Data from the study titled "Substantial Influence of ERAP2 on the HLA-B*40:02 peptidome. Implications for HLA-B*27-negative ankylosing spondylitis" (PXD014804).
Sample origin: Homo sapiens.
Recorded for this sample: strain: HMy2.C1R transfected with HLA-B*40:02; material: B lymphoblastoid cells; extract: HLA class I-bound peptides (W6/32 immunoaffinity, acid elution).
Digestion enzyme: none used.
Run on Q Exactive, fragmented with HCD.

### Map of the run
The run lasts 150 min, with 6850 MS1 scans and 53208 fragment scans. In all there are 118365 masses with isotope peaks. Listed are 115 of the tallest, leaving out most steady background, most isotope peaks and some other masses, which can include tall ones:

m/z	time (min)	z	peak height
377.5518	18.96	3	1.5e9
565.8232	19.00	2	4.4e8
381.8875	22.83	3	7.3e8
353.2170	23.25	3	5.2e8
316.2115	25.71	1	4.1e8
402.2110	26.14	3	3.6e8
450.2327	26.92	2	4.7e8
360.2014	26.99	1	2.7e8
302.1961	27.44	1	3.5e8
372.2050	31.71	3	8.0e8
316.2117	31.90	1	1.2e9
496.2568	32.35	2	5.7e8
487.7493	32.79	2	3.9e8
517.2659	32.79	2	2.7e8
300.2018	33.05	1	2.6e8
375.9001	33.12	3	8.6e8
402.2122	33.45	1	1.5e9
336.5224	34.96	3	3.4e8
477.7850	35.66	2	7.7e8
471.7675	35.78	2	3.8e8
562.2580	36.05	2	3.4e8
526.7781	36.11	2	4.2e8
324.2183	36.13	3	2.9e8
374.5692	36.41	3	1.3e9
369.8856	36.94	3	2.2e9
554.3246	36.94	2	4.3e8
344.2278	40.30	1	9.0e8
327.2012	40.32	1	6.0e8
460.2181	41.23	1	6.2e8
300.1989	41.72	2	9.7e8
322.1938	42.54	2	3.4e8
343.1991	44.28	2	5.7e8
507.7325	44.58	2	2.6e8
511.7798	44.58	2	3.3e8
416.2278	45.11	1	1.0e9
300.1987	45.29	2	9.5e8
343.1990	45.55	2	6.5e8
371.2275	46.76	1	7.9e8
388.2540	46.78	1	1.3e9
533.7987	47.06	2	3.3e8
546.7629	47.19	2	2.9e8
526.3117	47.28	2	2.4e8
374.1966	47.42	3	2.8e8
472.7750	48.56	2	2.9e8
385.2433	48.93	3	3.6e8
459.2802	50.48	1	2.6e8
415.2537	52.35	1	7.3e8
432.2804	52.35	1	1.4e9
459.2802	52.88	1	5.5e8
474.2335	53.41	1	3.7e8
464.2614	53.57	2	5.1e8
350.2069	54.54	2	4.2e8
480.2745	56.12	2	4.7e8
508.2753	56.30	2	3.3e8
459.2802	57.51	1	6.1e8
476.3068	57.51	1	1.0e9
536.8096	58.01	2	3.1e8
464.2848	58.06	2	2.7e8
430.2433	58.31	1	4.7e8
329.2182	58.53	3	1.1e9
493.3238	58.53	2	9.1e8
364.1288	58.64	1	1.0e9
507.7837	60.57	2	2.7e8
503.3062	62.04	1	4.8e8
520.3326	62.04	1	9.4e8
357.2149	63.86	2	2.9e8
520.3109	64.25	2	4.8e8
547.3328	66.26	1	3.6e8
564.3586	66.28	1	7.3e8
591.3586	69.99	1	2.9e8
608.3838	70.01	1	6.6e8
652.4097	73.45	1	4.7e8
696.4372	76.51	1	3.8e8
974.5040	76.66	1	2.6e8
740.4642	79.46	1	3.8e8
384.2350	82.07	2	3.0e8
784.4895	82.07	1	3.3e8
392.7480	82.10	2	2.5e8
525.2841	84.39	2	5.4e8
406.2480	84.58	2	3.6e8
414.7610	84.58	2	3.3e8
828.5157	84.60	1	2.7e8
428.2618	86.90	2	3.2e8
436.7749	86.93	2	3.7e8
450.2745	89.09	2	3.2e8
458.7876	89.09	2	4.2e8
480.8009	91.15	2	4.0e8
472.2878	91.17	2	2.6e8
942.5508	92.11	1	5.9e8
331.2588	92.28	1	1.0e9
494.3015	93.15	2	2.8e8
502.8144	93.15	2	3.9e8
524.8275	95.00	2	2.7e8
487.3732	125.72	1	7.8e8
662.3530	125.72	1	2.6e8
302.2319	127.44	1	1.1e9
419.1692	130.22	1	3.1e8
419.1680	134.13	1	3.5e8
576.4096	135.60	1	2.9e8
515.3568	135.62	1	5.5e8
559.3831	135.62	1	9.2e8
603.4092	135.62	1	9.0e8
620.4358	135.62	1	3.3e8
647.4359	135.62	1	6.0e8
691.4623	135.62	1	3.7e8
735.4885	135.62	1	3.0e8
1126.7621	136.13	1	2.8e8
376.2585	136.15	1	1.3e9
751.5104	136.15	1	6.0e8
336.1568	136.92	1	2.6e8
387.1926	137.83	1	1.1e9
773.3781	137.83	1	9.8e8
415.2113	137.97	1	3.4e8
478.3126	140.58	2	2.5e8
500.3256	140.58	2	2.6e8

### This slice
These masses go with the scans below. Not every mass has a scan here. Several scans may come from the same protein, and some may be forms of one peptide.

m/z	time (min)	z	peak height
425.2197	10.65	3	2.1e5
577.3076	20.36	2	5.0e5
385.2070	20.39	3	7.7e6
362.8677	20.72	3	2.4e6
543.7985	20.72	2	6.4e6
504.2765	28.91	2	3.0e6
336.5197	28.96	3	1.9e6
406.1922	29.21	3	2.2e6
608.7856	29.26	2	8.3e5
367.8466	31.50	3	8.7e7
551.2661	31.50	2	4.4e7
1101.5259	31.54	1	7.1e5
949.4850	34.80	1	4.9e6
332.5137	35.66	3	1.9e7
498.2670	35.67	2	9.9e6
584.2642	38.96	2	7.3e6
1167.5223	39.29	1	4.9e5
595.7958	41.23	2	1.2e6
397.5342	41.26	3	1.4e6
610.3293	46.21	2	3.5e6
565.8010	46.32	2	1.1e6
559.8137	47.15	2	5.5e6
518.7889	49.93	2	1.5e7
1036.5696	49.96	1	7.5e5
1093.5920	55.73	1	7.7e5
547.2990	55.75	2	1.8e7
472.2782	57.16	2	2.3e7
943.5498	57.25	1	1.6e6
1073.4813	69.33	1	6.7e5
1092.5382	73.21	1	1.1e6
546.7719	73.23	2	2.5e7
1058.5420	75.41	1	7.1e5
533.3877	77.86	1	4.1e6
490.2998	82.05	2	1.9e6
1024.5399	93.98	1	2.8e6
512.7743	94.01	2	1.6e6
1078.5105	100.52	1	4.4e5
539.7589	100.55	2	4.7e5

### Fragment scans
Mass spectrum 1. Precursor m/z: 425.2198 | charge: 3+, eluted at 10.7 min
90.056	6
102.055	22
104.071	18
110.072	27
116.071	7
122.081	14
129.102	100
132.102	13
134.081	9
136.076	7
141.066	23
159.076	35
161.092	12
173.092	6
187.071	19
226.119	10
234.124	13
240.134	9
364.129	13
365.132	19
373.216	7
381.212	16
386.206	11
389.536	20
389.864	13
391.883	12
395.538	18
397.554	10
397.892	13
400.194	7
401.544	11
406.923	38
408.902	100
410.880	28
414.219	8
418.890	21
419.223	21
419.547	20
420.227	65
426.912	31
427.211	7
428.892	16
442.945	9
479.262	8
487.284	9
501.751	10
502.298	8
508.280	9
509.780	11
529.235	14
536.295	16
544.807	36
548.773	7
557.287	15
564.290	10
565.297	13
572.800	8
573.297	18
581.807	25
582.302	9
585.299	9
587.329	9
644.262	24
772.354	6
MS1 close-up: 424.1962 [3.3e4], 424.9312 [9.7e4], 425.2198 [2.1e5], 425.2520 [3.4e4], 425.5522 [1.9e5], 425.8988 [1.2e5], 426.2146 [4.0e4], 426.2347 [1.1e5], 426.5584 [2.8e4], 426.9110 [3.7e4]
Ions assigned:
mz,ion
90.056,y1
161.092,y2
502.298,y5
373.216,y7^2
400.194,b3
529.235,b4
644.262,b5
772.354,b6
557.287,b9^2
386.206,y4-17
427.211,b7-18^2
548.773,b9-17^2
419.223,prec-18^3
419.547,prec-17^3
102.055,immonium E
First choice: RENEDKVNKAA
P(correct): 0.90

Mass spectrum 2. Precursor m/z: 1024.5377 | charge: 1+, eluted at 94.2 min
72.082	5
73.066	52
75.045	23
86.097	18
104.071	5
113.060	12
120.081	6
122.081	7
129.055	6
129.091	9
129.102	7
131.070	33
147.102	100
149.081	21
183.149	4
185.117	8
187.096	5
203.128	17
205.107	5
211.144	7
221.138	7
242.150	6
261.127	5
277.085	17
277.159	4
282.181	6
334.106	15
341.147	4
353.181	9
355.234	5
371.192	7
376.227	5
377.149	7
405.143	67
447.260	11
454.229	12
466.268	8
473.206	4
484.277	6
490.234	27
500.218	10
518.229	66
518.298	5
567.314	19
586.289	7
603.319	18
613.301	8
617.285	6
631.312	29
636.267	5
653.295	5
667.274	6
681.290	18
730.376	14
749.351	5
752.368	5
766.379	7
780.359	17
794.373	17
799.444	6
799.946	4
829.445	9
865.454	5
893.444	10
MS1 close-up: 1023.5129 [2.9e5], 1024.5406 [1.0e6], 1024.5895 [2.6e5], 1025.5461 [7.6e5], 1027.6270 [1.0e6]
Ions assigned:
mz,ion
277.085,b2
334.106,b3
405.143,b4
518.229,b5
631.312,b6
794.373,b7
893.444,b8
341.147,b4-64
454.229,b5-64
500.218,b5-18
567.314,b6-64
613.301,b6-18
730.376,b7-64
829.445,b8-64
377.149,a4
490.234,a5
603.319,a6
766.379,a7
865.454,a8
242.150,int. GAI
355.234,int. GAII
371.192,int. EGAI
72.082,immonium V
86.097,immonium L/I
First choice: M(+15.99)EGAIIYVI
P(correct): 0.99

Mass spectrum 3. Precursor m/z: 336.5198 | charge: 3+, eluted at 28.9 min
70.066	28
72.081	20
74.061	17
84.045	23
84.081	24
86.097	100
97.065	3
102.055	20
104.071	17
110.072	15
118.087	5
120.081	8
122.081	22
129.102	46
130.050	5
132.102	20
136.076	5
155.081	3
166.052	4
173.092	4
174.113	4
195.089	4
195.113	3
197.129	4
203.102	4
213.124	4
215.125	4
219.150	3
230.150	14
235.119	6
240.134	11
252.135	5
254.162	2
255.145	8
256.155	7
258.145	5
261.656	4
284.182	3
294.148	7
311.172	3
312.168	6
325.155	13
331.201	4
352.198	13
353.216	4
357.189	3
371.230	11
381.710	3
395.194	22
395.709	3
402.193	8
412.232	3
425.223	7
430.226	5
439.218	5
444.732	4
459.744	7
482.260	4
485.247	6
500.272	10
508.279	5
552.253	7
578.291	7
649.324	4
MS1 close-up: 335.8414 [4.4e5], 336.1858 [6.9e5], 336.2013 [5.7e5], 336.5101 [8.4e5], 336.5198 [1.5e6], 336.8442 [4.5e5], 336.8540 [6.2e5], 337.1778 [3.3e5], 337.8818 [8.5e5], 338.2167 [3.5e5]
Ions assigned:
mz,ion
166.052,y1
294.148,y2
395.194,y3
508.279,y4
258.145,b2
371.230,b3
500.272,b4
240.134,b2-18
353.216,b3-18
482.260,b4-18
230.150,a2
74.061,immonium T
84.045,immonium E-18
84.081,immonium K-17
86.097,immonium L/I
102.055,immonium E
First choice: KELEITKM(+15.99)
P(correct): 0.99

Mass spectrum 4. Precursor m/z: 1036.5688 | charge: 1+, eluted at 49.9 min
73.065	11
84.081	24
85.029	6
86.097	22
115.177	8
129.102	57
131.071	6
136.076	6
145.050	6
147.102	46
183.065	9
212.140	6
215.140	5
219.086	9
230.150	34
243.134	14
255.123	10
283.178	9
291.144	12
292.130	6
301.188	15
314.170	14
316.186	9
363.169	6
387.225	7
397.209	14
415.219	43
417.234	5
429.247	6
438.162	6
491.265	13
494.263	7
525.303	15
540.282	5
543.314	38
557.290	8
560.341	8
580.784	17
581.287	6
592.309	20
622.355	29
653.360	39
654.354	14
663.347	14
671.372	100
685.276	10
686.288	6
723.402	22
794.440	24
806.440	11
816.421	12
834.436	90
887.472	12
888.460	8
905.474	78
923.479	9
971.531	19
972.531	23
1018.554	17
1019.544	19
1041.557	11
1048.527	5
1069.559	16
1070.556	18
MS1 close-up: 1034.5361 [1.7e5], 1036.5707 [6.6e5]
Ions assigned:
mz,ion
494.263,y4
622.355,y5
723.402,y6
794.440,y7
923.479,y8
243.134,b2
314.170,b3
415.219,b4
543.314,b5
671.372,b6
834.436,b7
905.474,b8
397.209,b4-18
525.303,b5-18
653.360,b6-18
816.421,b7-18
215.140,a2
387.225,a4
806.440,a7
1018.554,prec-18
1019.544,prec-17
212.140,int. TK-18
230.150,int. TK
283.178,int. ATK-18
292.130,int. QY
301.188,int. ATK
363.169,int. QYA
429.247,int. ATKQ
491.265,int. KQYA
84.081,immonium K-17
86.097,immonium L/I
136.076,immonium Y
First choice: IEATKQYAL
P(correct): 0.99

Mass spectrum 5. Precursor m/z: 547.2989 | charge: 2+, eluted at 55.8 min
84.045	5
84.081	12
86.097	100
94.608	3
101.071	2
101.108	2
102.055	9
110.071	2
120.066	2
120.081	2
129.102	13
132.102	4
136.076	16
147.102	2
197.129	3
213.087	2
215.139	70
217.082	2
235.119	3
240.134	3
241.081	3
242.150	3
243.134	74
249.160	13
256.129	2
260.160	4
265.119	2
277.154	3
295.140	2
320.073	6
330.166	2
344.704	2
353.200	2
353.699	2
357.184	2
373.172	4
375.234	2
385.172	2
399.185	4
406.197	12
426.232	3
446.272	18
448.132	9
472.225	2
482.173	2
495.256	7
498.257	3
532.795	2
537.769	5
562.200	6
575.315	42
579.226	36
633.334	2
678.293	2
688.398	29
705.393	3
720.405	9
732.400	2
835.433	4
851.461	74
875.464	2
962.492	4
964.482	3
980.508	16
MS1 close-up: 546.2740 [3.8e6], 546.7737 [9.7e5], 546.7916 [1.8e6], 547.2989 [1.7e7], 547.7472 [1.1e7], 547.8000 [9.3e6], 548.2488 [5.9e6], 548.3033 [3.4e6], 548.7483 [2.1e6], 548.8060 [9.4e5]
Ions assigned:
mz,ion
120.066,y1
375.234,y3
446.272,y4
575.315,y5
688.398,y6
344.704,y6^2
851.461,y7
426.232,y7^2
980.508,y8
243.134,b2
406.197,b3
875.464,b7
102.055,y1-18
962.492,y8-18
215.139,a2
249.160,int. YI-28
277.154,int. YI
84.045,immonium E-18
86.097,immonium L/I
136.076,immonium Y
First choice: IEYIEARVT
P(correct): 0.99

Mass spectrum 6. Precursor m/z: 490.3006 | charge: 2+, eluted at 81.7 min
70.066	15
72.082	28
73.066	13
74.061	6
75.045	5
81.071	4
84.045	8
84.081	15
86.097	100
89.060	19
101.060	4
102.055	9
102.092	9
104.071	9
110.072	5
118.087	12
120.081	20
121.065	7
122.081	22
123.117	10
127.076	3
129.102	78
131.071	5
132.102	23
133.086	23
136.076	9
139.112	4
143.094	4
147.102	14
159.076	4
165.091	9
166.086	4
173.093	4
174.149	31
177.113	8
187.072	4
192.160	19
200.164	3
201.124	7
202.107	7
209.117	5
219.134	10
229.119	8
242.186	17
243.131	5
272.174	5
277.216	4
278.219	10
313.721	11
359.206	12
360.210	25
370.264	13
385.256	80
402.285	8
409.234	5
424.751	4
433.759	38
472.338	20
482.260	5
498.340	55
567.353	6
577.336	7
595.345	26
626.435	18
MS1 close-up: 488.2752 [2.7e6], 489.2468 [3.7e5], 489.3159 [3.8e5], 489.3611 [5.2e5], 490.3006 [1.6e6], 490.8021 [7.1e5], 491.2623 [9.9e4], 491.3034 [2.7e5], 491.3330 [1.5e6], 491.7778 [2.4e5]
Ions assigned:
mz,ion
132.102,y1
385.256,y3
498.340,y4
626.435,y5
313.721,y5^2
370.264,y6^2
482.260,b4
595.345,b5
424.751,b7^2
577.336,b5-18
84.045,a1
567.353,a5
70.066,immonium P
84.081,immonium K-17
86.097,immonium L/I
102.055,immonium E
First choice: (-17.03)-QELKIPRL
P(correct): 0.99

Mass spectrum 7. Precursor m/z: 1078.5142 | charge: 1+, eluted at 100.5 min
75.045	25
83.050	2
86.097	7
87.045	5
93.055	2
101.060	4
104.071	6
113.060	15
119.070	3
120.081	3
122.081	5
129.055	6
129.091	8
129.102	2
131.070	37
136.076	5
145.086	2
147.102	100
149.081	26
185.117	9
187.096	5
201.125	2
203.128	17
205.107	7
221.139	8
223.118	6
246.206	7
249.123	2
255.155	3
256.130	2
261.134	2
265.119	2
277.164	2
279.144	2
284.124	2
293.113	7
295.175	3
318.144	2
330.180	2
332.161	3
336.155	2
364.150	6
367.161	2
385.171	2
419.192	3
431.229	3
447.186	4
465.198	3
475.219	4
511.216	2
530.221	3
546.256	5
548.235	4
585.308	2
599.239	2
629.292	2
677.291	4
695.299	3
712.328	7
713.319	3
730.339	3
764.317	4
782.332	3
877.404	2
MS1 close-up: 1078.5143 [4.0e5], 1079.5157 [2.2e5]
Ions assigned:
mz,ion
293.113,b2
364.150,b3
465.198,b4
713.319,b6
447.186,b4-18
548.235,b5-18
695.299,b6-18
782.332,b7-18
265.119,a2
336.155,a3
86.097,immonium L/I
120.081,immonium F
136.076,immonium Y
First choice: YEATTFSIF
P(correct): 0.90

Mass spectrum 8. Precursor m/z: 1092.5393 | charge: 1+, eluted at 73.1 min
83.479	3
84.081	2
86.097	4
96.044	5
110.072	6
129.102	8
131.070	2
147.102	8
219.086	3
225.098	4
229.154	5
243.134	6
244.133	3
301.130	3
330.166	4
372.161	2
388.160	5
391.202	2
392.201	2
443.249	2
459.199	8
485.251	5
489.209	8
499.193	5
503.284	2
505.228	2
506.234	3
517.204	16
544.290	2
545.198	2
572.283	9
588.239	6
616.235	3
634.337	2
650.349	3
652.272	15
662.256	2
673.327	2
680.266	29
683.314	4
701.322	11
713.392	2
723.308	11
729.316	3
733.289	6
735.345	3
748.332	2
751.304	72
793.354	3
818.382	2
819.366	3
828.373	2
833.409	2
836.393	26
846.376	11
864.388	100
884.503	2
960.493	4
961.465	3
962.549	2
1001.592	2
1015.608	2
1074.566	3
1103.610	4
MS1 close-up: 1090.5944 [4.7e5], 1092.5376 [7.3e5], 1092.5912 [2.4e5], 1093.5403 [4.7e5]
Ions assigned:
mz,ion
229.154,y2
713.392,y6
517.204,b4
680.266,b5
751.304,b6
864.388,b7
499.193,b4-18
662.256,b5-18
733.289,b6-18
846.376,b7-18
489.209,a4
652.272,a5
723.308,a6
836.393,a7
225.098,int. SH
301.130,int. HY
388.160,int. SHY
459.199,int. SHYA
485.251,int. HYAL
86.097,immonium L/I
110.072,immonium H
First choice: YESHYALPL
P(correct): 0.99

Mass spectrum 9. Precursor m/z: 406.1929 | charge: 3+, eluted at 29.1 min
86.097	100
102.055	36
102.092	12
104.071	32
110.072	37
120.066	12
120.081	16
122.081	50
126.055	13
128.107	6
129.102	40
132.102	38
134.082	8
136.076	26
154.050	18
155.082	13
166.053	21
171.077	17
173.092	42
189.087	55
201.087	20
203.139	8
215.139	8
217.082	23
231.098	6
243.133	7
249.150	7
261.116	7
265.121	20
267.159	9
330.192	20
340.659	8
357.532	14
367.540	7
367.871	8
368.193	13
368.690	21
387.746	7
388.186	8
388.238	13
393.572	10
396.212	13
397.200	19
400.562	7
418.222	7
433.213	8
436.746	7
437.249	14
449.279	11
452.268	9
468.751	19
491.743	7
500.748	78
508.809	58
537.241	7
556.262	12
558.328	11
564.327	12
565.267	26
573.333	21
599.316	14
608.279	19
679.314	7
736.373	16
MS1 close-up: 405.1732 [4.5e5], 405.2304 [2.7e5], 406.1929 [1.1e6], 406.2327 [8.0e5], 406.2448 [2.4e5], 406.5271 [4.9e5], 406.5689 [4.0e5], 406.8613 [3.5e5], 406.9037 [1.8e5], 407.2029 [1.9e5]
Ions assigned:
mz,ion
166.053,y1
265.121,y2
500.748,y8^2
565.267,y9^2
217.082,b2
468.751,y8-64^2
491.743,y8-18^2
556.262,y9-18^2
189.087,a2
86.097,immonium L/I
102.055,immonium E
110.072,immonium H
First choice: SEAREIEHVM(+15.99)
P(correct): 0.90

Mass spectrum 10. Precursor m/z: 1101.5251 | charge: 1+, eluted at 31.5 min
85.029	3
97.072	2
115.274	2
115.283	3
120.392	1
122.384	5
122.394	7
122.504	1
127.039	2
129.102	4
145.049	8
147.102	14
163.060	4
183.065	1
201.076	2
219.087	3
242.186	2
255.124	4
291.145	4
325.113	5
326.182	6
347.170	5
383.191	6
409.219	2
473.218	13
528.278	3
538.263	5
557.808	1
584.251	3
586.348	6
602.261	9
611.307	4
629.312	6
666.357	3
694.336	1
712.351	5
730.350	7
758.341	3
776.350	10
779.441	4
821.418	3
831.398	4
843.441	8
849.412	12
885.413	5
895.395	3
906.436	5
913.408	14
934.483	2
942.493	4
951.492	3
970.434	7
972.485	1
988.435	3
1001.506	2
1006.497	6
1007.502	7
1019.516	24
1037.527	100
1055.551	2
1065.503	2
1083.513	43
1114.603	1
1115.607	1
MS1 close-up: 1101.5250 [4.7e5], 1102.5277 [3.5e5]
Ions assigned:
mz,ion
326.182,y3
473.218,y4
602.261,y5
730.350,y6
843.441,y7
972.485,y8
629.312,b5
776.350,b6
913.408,b7
970.434,b8
409.219,y4-64
538.263,y5-64
584.251,y5-18
666.357,y6-64
712.351,y6-18
779.441,y7-64
611.307,b5-18
758.341,b6-18
849.412,b7-64
895.395,b7-18
906.436,b8-64
885.413,a7
1037.527,prec-64
1083.513,prec-18
First choice: EEIKEM(+15.99)HGL
P(correct): 0.99

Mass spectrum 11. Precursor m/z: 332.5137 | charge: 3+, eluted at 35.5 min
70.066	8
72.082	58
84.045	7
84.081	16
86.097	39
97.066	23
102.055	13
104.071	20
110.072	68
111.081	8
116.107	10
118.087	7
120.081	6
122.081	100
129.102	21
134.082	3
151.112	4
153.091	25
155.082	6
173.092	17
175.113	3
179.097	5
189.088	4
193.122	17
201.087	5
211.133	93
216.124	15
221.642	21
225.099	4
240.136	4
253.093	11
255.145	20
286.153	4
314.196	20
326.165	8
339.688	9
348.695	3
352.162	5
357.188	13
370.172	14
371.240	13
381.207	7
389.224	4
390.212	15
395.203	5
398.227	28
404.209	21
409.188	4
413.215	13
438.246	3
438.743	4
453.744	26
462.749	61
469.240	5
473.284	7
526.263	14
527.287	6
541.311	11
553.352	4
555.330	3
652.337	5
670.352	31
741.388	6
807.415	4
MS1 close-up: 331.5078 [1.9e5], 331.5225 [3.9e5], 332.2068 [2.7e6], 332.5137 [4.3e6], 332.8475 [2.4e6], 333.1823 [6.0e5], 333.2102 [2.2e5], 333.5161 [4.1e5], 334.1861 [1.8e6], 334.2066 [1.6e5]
Ions assigned:
mz,ion
118.087,y1
255.145,y2
370.172,y3
469.240,y4
526.263,y5
398.227,y7^2
462.749,y8^2
201.087,b2
357.188,b3
179.097,b3^2
741.388,b7
352.162,y3-18
389.224,y7-18^2
453.744,y8-18^2
173.092,a2
72.082,immonium V
84.045,immonium E-18
86.097,immonium L/I
102.055,immonium E
110.072,immonium H
First choice: AERIGVDHV
P(correct): 0.99

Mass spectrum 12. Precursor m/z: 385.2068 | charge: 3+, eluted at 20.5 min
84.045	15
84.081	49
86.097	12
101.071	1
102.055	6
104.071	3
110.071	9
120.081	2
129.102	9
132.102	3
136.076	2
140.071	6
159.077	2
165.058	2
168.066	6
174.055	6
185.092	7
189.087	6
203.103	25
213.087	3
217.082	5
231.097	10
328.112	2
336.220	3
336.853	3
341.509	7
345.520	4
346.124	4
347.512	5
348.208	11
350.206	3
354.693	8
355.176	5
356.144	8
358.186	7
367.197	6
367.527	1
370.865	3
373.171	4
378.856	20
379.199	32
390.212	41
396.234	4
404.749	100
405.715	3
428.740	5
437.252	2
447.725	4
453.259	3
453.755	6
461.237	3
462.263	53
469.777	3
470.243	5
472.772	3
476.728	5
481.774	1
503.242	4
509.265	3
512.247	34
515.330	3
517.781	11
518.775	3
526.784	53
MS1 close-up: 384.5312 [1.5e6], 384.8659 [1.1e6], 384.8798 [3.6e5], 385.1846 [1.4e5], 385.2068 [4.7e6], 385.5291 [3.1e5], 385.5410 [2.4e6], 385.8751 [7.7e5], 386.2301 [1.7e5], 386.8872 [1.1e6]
Ions assigned:
mz,ion
132.102,y1
515.330,y4
336.220,y5^2
404.749,y6^2
462.263,y7^2
526.784,y8^2
231.097,b2
346.124,b3
396.234,y6-17^2
453.259,y7-18^2
517.781,y8-18^2
213.087,b2-18
328.112,b3-18
503.242,b8-17^2
203.103,a2
84.045,immonium E-18
86.097,immonium L/I
101.071,immonium Q
102.055,immonium E
110.071,immonium H
First choice: TEDHRQRVL
P(correct): 0.99

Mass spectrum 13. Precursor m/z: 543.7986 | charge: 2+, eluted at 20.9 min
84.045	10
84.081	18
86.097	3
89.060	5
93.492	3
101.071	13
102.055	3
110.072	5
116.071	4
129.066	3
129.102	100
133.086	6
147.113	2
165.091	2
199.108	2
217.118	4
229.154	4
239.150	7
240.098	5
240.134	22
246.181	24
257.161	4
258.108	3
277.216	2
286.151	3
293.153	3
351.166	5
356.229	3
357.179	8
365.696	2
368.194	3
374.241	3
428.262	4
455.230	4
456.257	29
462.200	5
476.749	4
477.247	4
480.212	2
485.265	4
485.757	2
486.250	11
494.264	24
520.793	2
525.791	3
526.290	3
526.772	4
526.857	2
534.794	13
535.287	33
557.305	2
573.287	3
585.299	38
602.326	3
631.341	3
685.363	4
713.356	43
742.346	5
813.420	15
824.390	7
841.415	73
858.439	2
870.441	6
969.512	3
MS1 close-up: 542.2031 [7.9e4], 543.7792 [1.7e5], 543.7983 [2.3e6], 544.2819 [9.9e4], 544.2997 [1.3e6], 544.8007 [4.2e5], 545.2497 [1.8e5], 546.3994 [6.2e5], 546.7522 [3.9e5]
Ions assigned:
mz,ion
246.181,y2
374.241,y3
631.341,y5
286.151,b2
456.257,b4
585.299,b5
293.153,b5^2
713.356,b6
357.179,b6^2
841.415,b7
969.512,b8
229.154,y2-17
356.229,y3-18
824.390,b7-17
476.749,b8-17^2
428.262,a4
557.305,a5
685.363,a6
813.420,a7
534.794,prec-18^2
535.287,prec-17^2
240.098,int. EQ-18
257.161,int. QK
258.108,int. EQ
84.045,immonium E-18
84.081,immonium K-17
101.071,immonium Q
102.055,immonium E
477.247,b8-17^2 iso1
First choice: REAVEQQKV
P(correct): 0.99

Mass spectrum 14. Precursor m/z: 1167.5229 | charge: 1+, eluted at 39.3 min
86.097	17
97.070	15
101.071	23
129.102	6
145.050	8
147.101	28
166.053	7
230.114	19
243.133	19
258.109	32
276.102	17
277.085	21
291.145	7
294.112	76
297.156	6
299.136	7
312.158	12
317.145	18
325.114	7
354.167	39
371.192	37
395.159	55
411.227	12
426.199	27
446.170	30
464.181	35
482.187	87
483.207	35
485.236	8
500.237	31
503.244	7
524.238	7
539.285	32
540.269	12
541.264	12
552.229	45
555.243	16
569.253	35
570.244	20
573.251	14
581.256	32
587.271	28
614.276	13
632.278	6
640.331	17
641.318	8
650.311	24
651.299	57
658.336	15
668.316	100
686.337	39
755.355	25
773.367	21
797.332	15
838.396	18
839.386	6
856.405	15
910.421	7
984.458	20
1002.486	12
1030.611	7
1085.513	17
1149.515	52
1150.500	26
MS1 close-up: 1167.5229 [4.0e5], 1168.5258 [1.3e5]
Ions assigned:
mz,ion
166.053,y1
294.112,y2
395.159,y3
482.187,y4
581.256,y5
797.332,y7
910.421,y8
258.109,b2
371.192,b3
500.237,b4
587.271,b5
686.337,b6
773.367,b7
1002.486,b9
276.102,y2-18
464.181,y4-18
569.253,b5-18
570.244,b5-17
668.316,b6-18
755.355,b7-18
856.405,b8-18
984.458,b9-18
101.071,a1
230.114,a2
658.336,a6
1149.515,prec-18
1150.500,prec-17
243.133,int. EI
299.136,int. STQ-18
317.145,int. STQ
86.097,immonium L/I
First choice: QEIESVSTQM(+15.99)
P(correct): 0.99

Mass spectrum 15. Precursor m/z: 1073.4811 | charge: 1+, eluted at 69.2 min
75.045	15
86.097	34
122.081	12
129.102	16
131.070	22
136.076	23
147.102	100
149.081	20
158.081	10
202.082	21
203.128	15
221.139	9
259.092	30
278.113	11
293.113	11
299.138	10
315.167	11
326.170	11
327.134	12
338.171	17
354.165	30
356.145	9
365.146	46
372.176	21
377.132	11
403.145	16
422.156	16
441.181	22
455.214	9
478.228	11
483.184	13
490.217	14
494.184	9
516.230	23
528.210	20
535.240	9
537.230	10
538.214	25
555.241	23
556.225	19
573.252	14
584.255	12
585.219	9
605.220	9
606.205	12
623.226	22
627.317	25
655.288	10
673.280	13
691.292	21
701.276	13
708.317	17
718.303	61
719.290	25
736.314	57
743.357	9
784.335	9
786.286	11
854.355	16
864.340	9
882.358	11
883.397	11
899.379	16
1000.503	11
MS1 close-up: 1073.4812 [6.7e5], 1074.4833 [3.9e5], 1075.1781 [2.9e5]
Ions assigned:
mz,ion
338.171,y3
259.092,b2
372.176,b3
573.252,b5
736.314,b6
899.379,b7
555.241,b5-18
556.225,b5-17
718.303,b6-18
719.290,b6-17
882.358,b7-17
708.317,a6
315.167,int. ISN
365.146,int. SNY
478.228,int. ISNY
528.210,int. SNYY
86.097,immonium L/I
136.076,immonium Y
First choice: EEISNYYGV
P(correct): 0.99

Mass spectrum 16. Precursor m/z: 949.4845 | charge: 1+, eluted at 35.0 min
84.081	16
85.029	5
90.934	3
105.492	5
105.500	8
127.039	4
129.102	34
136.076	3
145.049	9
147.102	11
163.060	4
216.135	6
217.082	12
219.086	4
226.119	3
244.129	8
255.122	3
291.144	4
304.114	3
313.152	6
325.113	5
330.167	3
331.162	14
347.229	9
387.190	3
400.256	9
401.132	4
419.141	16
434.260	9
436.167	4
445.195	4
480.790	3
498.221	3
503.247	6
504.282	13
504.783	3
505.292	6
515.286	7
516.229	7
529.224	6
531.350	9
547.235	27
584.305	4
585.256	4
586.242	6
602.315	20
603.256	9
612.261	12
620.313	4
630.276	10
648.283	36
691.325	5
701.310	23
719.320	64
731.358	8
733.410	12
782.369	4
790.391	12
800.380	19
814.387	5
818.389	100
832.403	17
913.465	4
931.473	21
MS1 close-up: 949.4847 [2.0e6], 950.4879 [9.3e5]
Ions assigned:
mz,ion
347.229,y3
434.260,y4
505.292,y5
620.313,y6
733.410,y7
217.082,b2
330.167,b3
445.195,b4
516.229,b5
603.256,b6
731.358,b7
832.403,b8
602.315,y6-18
498.221,b5-18
585.256,b6-18
814.387,b8-18
931.473,prec-18
387.190,int. LDAS
84.081,immonium K-17
First choice: SELDASKTV
P(correct): 0.98
Looks chimeric with: SESDKTAVL, charge 1, m/z 949.49; its peaks: b3 304.114, b4 419.141, y5 531.350, b5 547.235, b6 648.283, b7 719.320, b8 818.389

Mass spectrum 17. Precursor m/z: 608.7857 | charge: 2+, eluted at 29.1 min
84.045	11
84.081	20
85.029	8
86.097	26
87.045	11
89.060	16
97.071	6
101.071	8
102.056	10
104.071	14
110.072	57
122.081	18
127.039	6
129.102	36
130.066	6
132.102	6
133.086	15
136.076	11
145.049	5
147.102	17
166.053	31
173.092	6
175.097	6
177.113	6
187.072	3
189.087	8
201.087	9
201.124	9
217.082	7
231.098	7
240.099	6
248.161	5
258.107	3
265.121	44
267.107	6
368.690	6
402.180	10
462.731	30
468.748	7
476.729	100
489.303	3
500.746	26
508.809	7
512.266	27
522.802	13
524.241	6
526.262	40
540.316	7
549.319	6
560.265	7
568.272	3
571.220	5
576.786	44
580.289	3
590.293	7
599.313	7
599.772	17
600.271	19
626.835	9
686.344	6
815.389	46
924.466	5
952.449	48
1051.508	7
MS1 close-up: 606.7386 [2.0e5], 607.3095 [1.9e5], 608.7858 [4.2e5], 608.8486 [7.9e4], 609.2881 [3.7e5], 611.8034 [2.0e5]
The same neutral mass as scan 9, in a different charge state and at about the same time. Shared peaks include that scan's b2, y1, y2 and y8^2.
Ions assigned:
mz,ion
166.053,y1
265.121,y2
402.180,y3
500.746,y8^2
217.082,b2
686.344,b6
815.389,b7
952.449,b8
476.729,b8^2
1051.508,b9
526.262,b9^2
201.124,y2-64
468.748,y8-64^2
189.087,a2
576.786,prec-64^2
600.271,prec-17^2
173.092,int. EA-28
201.087,int. EA
267.107,int. EH
84.045,immonium E-18
86.097,immonium L/I
102.056,immonium E
110.072,immonium H
First choice: SEAREIEHVM(+15.99)
P(correct): 0.99

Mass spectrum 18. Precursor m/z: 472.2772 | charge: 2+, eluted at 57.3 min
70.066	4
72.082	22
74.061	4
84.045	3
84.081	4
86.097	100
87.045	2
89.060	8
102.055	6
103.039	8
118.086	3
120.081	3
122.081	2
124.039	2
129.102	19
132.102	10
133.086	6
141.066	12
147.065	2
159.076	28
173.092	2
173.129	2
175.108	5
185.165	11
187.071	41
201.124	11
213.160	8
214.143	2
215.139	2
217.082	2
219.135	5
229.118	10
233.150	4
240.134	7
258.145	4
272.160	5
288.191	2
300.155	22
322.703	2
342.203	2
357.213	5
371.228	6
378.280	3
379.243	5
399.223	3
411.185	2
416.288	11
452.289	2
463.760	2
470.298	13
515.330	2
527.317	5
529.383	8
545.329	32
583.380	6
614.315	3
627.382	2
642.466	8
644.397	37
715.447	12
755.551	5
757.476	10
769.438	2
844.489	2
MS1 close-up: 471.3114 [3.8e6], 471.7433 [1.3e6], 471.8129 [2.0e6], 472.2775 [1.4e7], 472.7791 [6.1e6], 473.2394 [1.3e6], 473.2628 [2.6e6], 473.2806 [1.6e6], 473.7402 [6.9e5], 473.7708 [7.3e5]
Ions assigned:
mz,ion
118.086,y1
175.108,y2
288.191,y3
416.288,y4
545.329,y5
644.397,y6
322.703,y6^2
757.476,y7
379.243,y7^2
187.071,b2
300.155,b3
399.223,b4
769.438,b7
527.317,y5-18
159.076,a2
272.160,a3
371.228,a4
463.760,prec-17^2
185.165,int. IV-28
201.124,int. VE-28
213.160,int. IV
229.118,int. VE
240.134,int. EK-18
258.145,int. EK
342.203,int. EIV
357.213,int. VEK
470.298,int. IVEK
72.082,immonium V
84.045,immonium E-18
84.081,immonium K-17
86.097,immonium L/I
102.055,immonium E
First choice: GEIVEKIGV
P(correct): 0.99

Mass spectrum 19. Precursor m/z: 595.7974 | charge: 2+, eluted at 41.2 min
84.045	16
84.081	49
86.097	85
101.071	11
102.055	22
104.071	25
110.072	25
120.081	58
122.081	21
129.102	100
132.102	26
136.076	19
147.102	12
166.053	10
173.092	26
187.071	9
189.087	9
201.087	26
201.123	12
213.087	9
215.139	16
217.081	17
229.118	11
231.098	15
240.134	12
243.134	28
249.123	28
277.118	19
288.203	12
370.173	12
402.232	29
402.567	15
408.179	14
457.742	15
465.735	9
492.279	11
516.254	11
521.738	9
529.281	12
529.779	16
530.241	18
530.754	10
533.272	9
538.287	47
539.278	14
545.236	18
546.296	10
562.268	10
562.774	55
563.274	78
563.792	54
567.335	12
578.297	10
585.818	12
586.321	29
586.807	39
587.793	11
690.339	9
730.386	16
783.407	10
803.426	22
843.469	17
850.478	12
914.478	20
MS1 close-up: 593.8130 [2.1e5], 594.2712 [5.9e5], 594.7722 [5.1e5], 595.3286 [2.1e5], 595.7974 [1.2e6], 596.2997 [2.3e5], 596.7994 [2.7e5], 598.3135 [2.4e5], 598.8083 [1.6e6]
Ions assigned:
mz,ion
132.102,y1
408.179,y3
545.236,y4
914.478,y7
457.742,y7^2
277.118,b2
533.272,b4
783.407,b6
465.735,b7^2
243.134,y2-18
850.478,y7-64
516.254,b4-17
521.738,b8-17^2
249.123,a2
84.045,immonium E-18
84.081,immonium K-17
86.097,immonium L/I
101.071,immonium Q
102.055,immonium E
110.072,immonium H
120.081,immonium F
First choice: FEKQLHM(+15.99)EL
P(correct): 0.99

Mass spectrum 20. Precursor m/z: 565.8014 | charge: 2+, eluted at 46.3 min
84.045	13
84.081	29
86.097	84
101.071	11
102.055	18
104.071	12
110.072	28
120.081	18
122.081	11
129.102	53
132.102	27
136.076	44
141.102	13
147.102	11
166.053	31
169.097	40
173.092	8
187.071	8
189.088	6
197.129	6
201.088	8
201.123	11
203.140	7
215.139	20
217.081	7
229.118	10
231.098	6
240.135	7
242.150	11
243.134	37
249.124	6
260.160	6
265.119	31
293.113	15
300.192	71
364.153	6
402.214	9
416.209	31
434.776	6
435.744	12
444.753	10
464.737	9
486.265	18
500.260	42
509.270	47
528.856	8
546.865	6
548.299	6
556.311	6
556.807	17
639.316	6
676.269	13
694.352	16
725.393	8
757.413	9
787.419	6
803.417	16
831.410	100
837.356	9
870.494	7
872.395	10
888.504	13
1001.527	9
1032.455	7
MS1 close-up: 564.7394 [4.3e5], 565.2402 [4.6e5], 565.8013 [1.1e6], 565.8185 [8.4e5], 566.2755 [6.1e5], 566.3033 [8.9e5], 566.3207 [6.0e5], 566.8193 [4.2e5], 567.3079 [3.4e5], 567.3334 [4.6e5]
Ions assigned:
mz,ion
132.102,y1
203.140,y2
300.192,y3
694.352,b6
831.410,b7
416.209,b7^2
464.737,b8^2
500.260,b9^2
84.045,a1
803.417,a7
86.097,immonium L/I
101.071,immonium Q
102.055,immonium E
110.072,immonium H
First choice: (-17.03)-QETRPVHPAL
P(correct): 0.90

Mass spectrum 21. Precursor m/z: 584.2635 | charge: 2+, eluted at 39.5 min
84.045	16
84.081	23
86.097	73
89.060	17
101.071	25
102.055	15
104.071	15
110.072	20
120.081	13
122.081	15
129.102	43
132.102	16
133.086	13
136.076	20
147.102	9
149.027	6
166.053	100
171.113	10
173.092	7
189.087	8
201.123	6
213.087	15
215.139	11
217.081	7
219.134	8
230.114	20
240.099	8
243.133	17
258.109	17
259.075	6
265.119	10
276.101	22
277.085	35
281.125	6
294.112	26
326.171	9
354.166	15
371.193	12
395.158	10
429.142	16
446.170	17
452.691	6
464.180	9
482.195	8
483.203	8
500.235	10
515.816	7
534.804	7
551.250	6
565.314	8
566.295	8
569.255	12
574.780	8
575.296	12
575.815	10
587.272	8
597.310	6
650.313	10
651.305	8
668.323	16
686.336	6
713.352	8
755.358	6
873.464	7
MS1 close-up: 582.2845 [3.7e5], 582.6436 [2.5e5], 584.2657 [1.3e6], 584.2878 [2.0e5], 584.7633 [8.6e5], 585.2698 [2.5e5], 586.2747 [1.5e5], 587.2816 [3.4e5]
Same neutral mass as scan 14, in a different charge state and at about the same time. The peaks in common include scan 14's b3, b4, b5, b6, y1, y2, y3 and y4.
Ions assigned:
mz,ion
166.053,y1
294.112,y2
395.158,y3
482.195,y4
258.109,b2
371.193,b3
500.235,b4
587.272,b5
686.336,b6
276.101,y2-18
277.085,y2-17
464.180,y4-18
240.099,b2-18
354.166,b3-17
569.255,b5-18
668.323,b6-18
755.358,b7-18
101.071,a1
230.114,a2
189.087,int. ST
215.139,int. EI-28
217.081,int. ES
243.133,int. EI
84.045,immonium E-18
86.097,immonium L/I
102.055,immonium E
First choice: QEIESVSTQM(+15.99)
P(correct): 0.99

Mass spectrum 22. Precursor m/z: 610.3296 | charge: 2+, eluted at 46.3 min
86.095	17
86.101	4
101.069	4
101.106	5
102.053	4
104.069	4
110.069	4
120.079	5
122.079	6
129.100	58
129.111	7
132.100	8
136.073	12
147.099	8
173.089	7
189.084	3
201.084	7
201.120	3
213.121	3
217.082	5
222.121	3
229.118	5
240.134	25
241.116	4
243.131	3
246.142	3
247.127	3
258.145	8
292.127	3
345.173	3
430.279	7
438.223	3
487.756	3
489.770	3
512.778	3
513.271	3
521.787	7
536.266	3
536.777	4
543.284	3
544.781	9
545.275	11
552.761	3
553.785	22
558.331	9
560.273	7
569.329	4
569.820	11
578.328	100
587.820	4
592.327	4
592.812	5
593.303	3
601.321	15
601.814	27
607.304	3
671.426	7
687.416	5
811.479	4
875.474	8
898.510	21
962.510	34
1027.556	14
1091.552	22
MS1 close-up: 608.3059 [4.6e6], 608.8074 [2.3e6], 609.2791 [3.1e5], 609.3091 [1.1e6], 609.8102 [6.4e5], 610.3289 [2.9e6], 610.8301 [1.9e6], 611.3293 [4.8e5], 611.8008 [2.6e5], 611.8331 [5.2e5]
Ions assigned:
mz,ion
132.100,y1
246.142,y2
558.331,y5
671.426,y6
875.474,y8
962.510,y9
1091.552,y10
258.145,b2
345.173,b3
438.223,b8^2
487.756,b9^2
544.781,b10^2
229.118,y2-17
811.479,y8-64
898.510,y9-64
1027.556,y10-64
240.134,b2-18
241.116,b2-17
536.266,b10-17^2
101.106,a1
578.328,prec-64^2
601.321,prec-18^2
601.814,prec-17^2
86.095,immonium L/I
102.053,immonium E
First choice: KESGM(+15.99)LGRVNL
P(correct): 0.99

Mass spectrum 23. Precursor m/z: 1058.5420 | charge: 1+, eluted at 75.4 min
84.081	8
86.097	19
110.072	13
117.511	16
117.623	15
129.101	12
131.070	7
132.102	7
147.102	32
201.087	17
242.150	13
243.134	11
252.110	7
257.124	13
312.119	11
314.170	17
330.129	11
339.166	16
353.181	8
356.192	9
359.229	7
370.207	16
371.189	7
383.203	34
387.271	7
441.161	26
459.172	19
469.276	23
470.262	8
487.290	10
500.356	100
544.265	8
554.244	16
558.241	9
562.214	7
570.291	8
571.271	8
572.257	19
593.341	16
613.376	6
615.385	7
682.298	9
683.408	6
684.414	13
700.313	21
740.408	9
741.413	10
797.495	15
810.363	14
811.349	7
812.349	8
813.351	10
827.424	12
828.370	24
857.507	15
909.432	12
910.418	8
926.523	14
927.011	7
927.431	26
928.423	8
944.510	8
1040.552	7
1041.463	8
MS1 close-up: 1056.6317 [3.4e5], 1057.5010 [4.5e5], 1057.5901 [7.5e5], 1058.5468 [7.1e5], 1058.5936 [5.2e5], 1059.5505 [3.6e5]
Ions assigned:
mz,ion
132.102,y1
359.229,y3
487.290,y4
330.129,b3
459.172,b4
572.257,b5
700.313,b6
828.370,b7
927.431,b8
469.276,y4-18
470.262,y4-17
441.161,b4-18
554.244,b5-18
682.298,b6-18
810.363,b7-18
811.349,b7-17
909.432,b8-18
910.418,b8-17
544.265,a5
353.181,int. ELQ-18
356.192,int. QQV
370.207,int. LQQ
371.189,int. ELQ
86.097,immonium L/I
First choice: EEAELQQVL
P(correct): 0.99
Looks chimeric with: AEIEDIRVL, charge 1, m/z 1057.59; its peaks: b2 201.087, b3 314.170, y3 387.271, y4 500.356, b5 558.241, y5 615.385, b7 827.424, y7 857.507

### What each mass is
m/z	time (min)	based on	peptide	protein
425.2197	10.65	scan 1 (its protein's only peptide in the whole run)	RENEDKVNKAA	SCYL3 (rests on one peptide)
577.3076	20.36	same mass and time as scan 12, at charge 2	TEDHRQRVL	ATP6V0A1
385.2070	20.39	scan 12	TEDHRQRVL	ATP6V0A1
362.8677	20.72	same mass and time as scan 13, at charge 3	REAVEQQKV	RRBP1
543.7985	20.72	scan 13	REAVEQQKV	RRBP1
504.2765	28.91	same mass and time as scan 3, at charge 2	KELEITKM(+15.99)	GOLGB1
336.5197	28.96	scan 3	KELEITKM(+15.99)	GOLGB1
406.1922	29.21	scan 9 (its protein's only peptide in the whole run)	SEAREIEHVM(+15.99)	MRPS34 (rests on one peptide)
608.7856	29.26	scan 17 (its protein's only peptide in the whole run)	SEAREIEHVM(+15.99)	MRPS34 (rests on one peptide)
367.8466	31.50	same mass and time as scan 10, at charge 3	EEIKEM(+15.99)HGL	BOLA3
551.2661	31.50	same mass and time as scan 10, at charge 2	EEIKEM(+15.99)HGL	BOLA3
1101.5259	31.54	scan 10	EEIKEM(+15.99)HGL	BOLA3
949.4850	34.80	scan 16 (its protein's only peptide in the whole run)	SELDASKTV	SRP72 (rests on one peptide)
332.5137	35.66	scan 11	AERIGVDHV	COPS6
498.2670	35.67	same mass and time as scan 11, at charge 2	AERIGVDHV	COPS6
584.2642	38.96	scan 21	QEIESVSTQM(+15.99)	TMEM209
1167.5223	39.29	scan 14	QEIESVSTQM(+15.99)	TMEM209
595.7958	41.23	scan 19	FEKQLHM(+15.99)EL	POLRMT
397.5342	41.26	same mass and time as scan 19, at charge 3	FEKQLHM(+15.99)EL	POLRMT
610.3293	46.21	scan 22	KESGM(+15.99)LGRVNL	TMEM209
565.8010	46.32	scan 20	(-17.03)-QETRPVHPAL	BLNK
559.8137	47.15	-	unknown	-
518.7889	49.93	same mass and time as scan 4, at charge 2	IEATKQYAL	BLNK
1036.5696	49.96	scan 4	IEATKQYAL	BLNK
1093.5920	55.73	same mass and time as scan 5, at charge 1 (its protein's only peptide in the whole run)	IEYIEARVT	BRK1 (rests on one peptide)
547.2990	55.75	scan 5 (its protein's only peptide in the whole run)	IEYIEARVT	BRK1 (rests on one peptide)
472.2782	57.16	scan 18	GEIVEKIGV	POLR3C
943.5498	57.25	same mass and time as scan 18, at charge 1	GEIVEKIGV	POLR3C
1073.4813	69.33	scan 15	EEISNYYGV	GNL3L
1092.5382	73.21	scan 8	YESHYALPL	RPS8
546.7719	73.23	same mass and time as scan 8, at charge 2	YESHYALPL	RPS8
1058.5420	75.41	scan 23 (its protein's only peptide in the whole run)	EEAELQQVL	ANKRD13A (rests on one peptide)
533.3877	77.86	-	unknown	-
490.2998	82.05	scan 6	(-17.03)-QELKIPRL	SYNE2
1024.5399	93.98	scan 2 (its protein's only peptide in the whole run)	M(+15.99)EGAIIYVI	ABI1 (rests on one peptide)
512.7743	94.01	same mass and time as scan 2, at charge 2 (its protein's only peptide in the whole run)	M(+15.99)EGAIIYVI	ABI1 (rests on one peptide)
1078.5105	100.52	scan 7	YEATTFSIF	SSR3
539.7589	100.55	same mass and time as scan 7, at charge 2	YEATTFSIF	SSR3

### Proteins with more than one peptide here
- Scans 4 and 20: 2 peptides of B-cell linker protein (BLNK, Q8WV28). These scans cover residues 103-112 and 401-409 of its 456 residues.
- Scans 14, 21 and 22: 2 peptides of Transmembrane protein 209 (TMEM209, Q96SK2). These scans cover residues 353-362 and 538-548 of its 561 residues.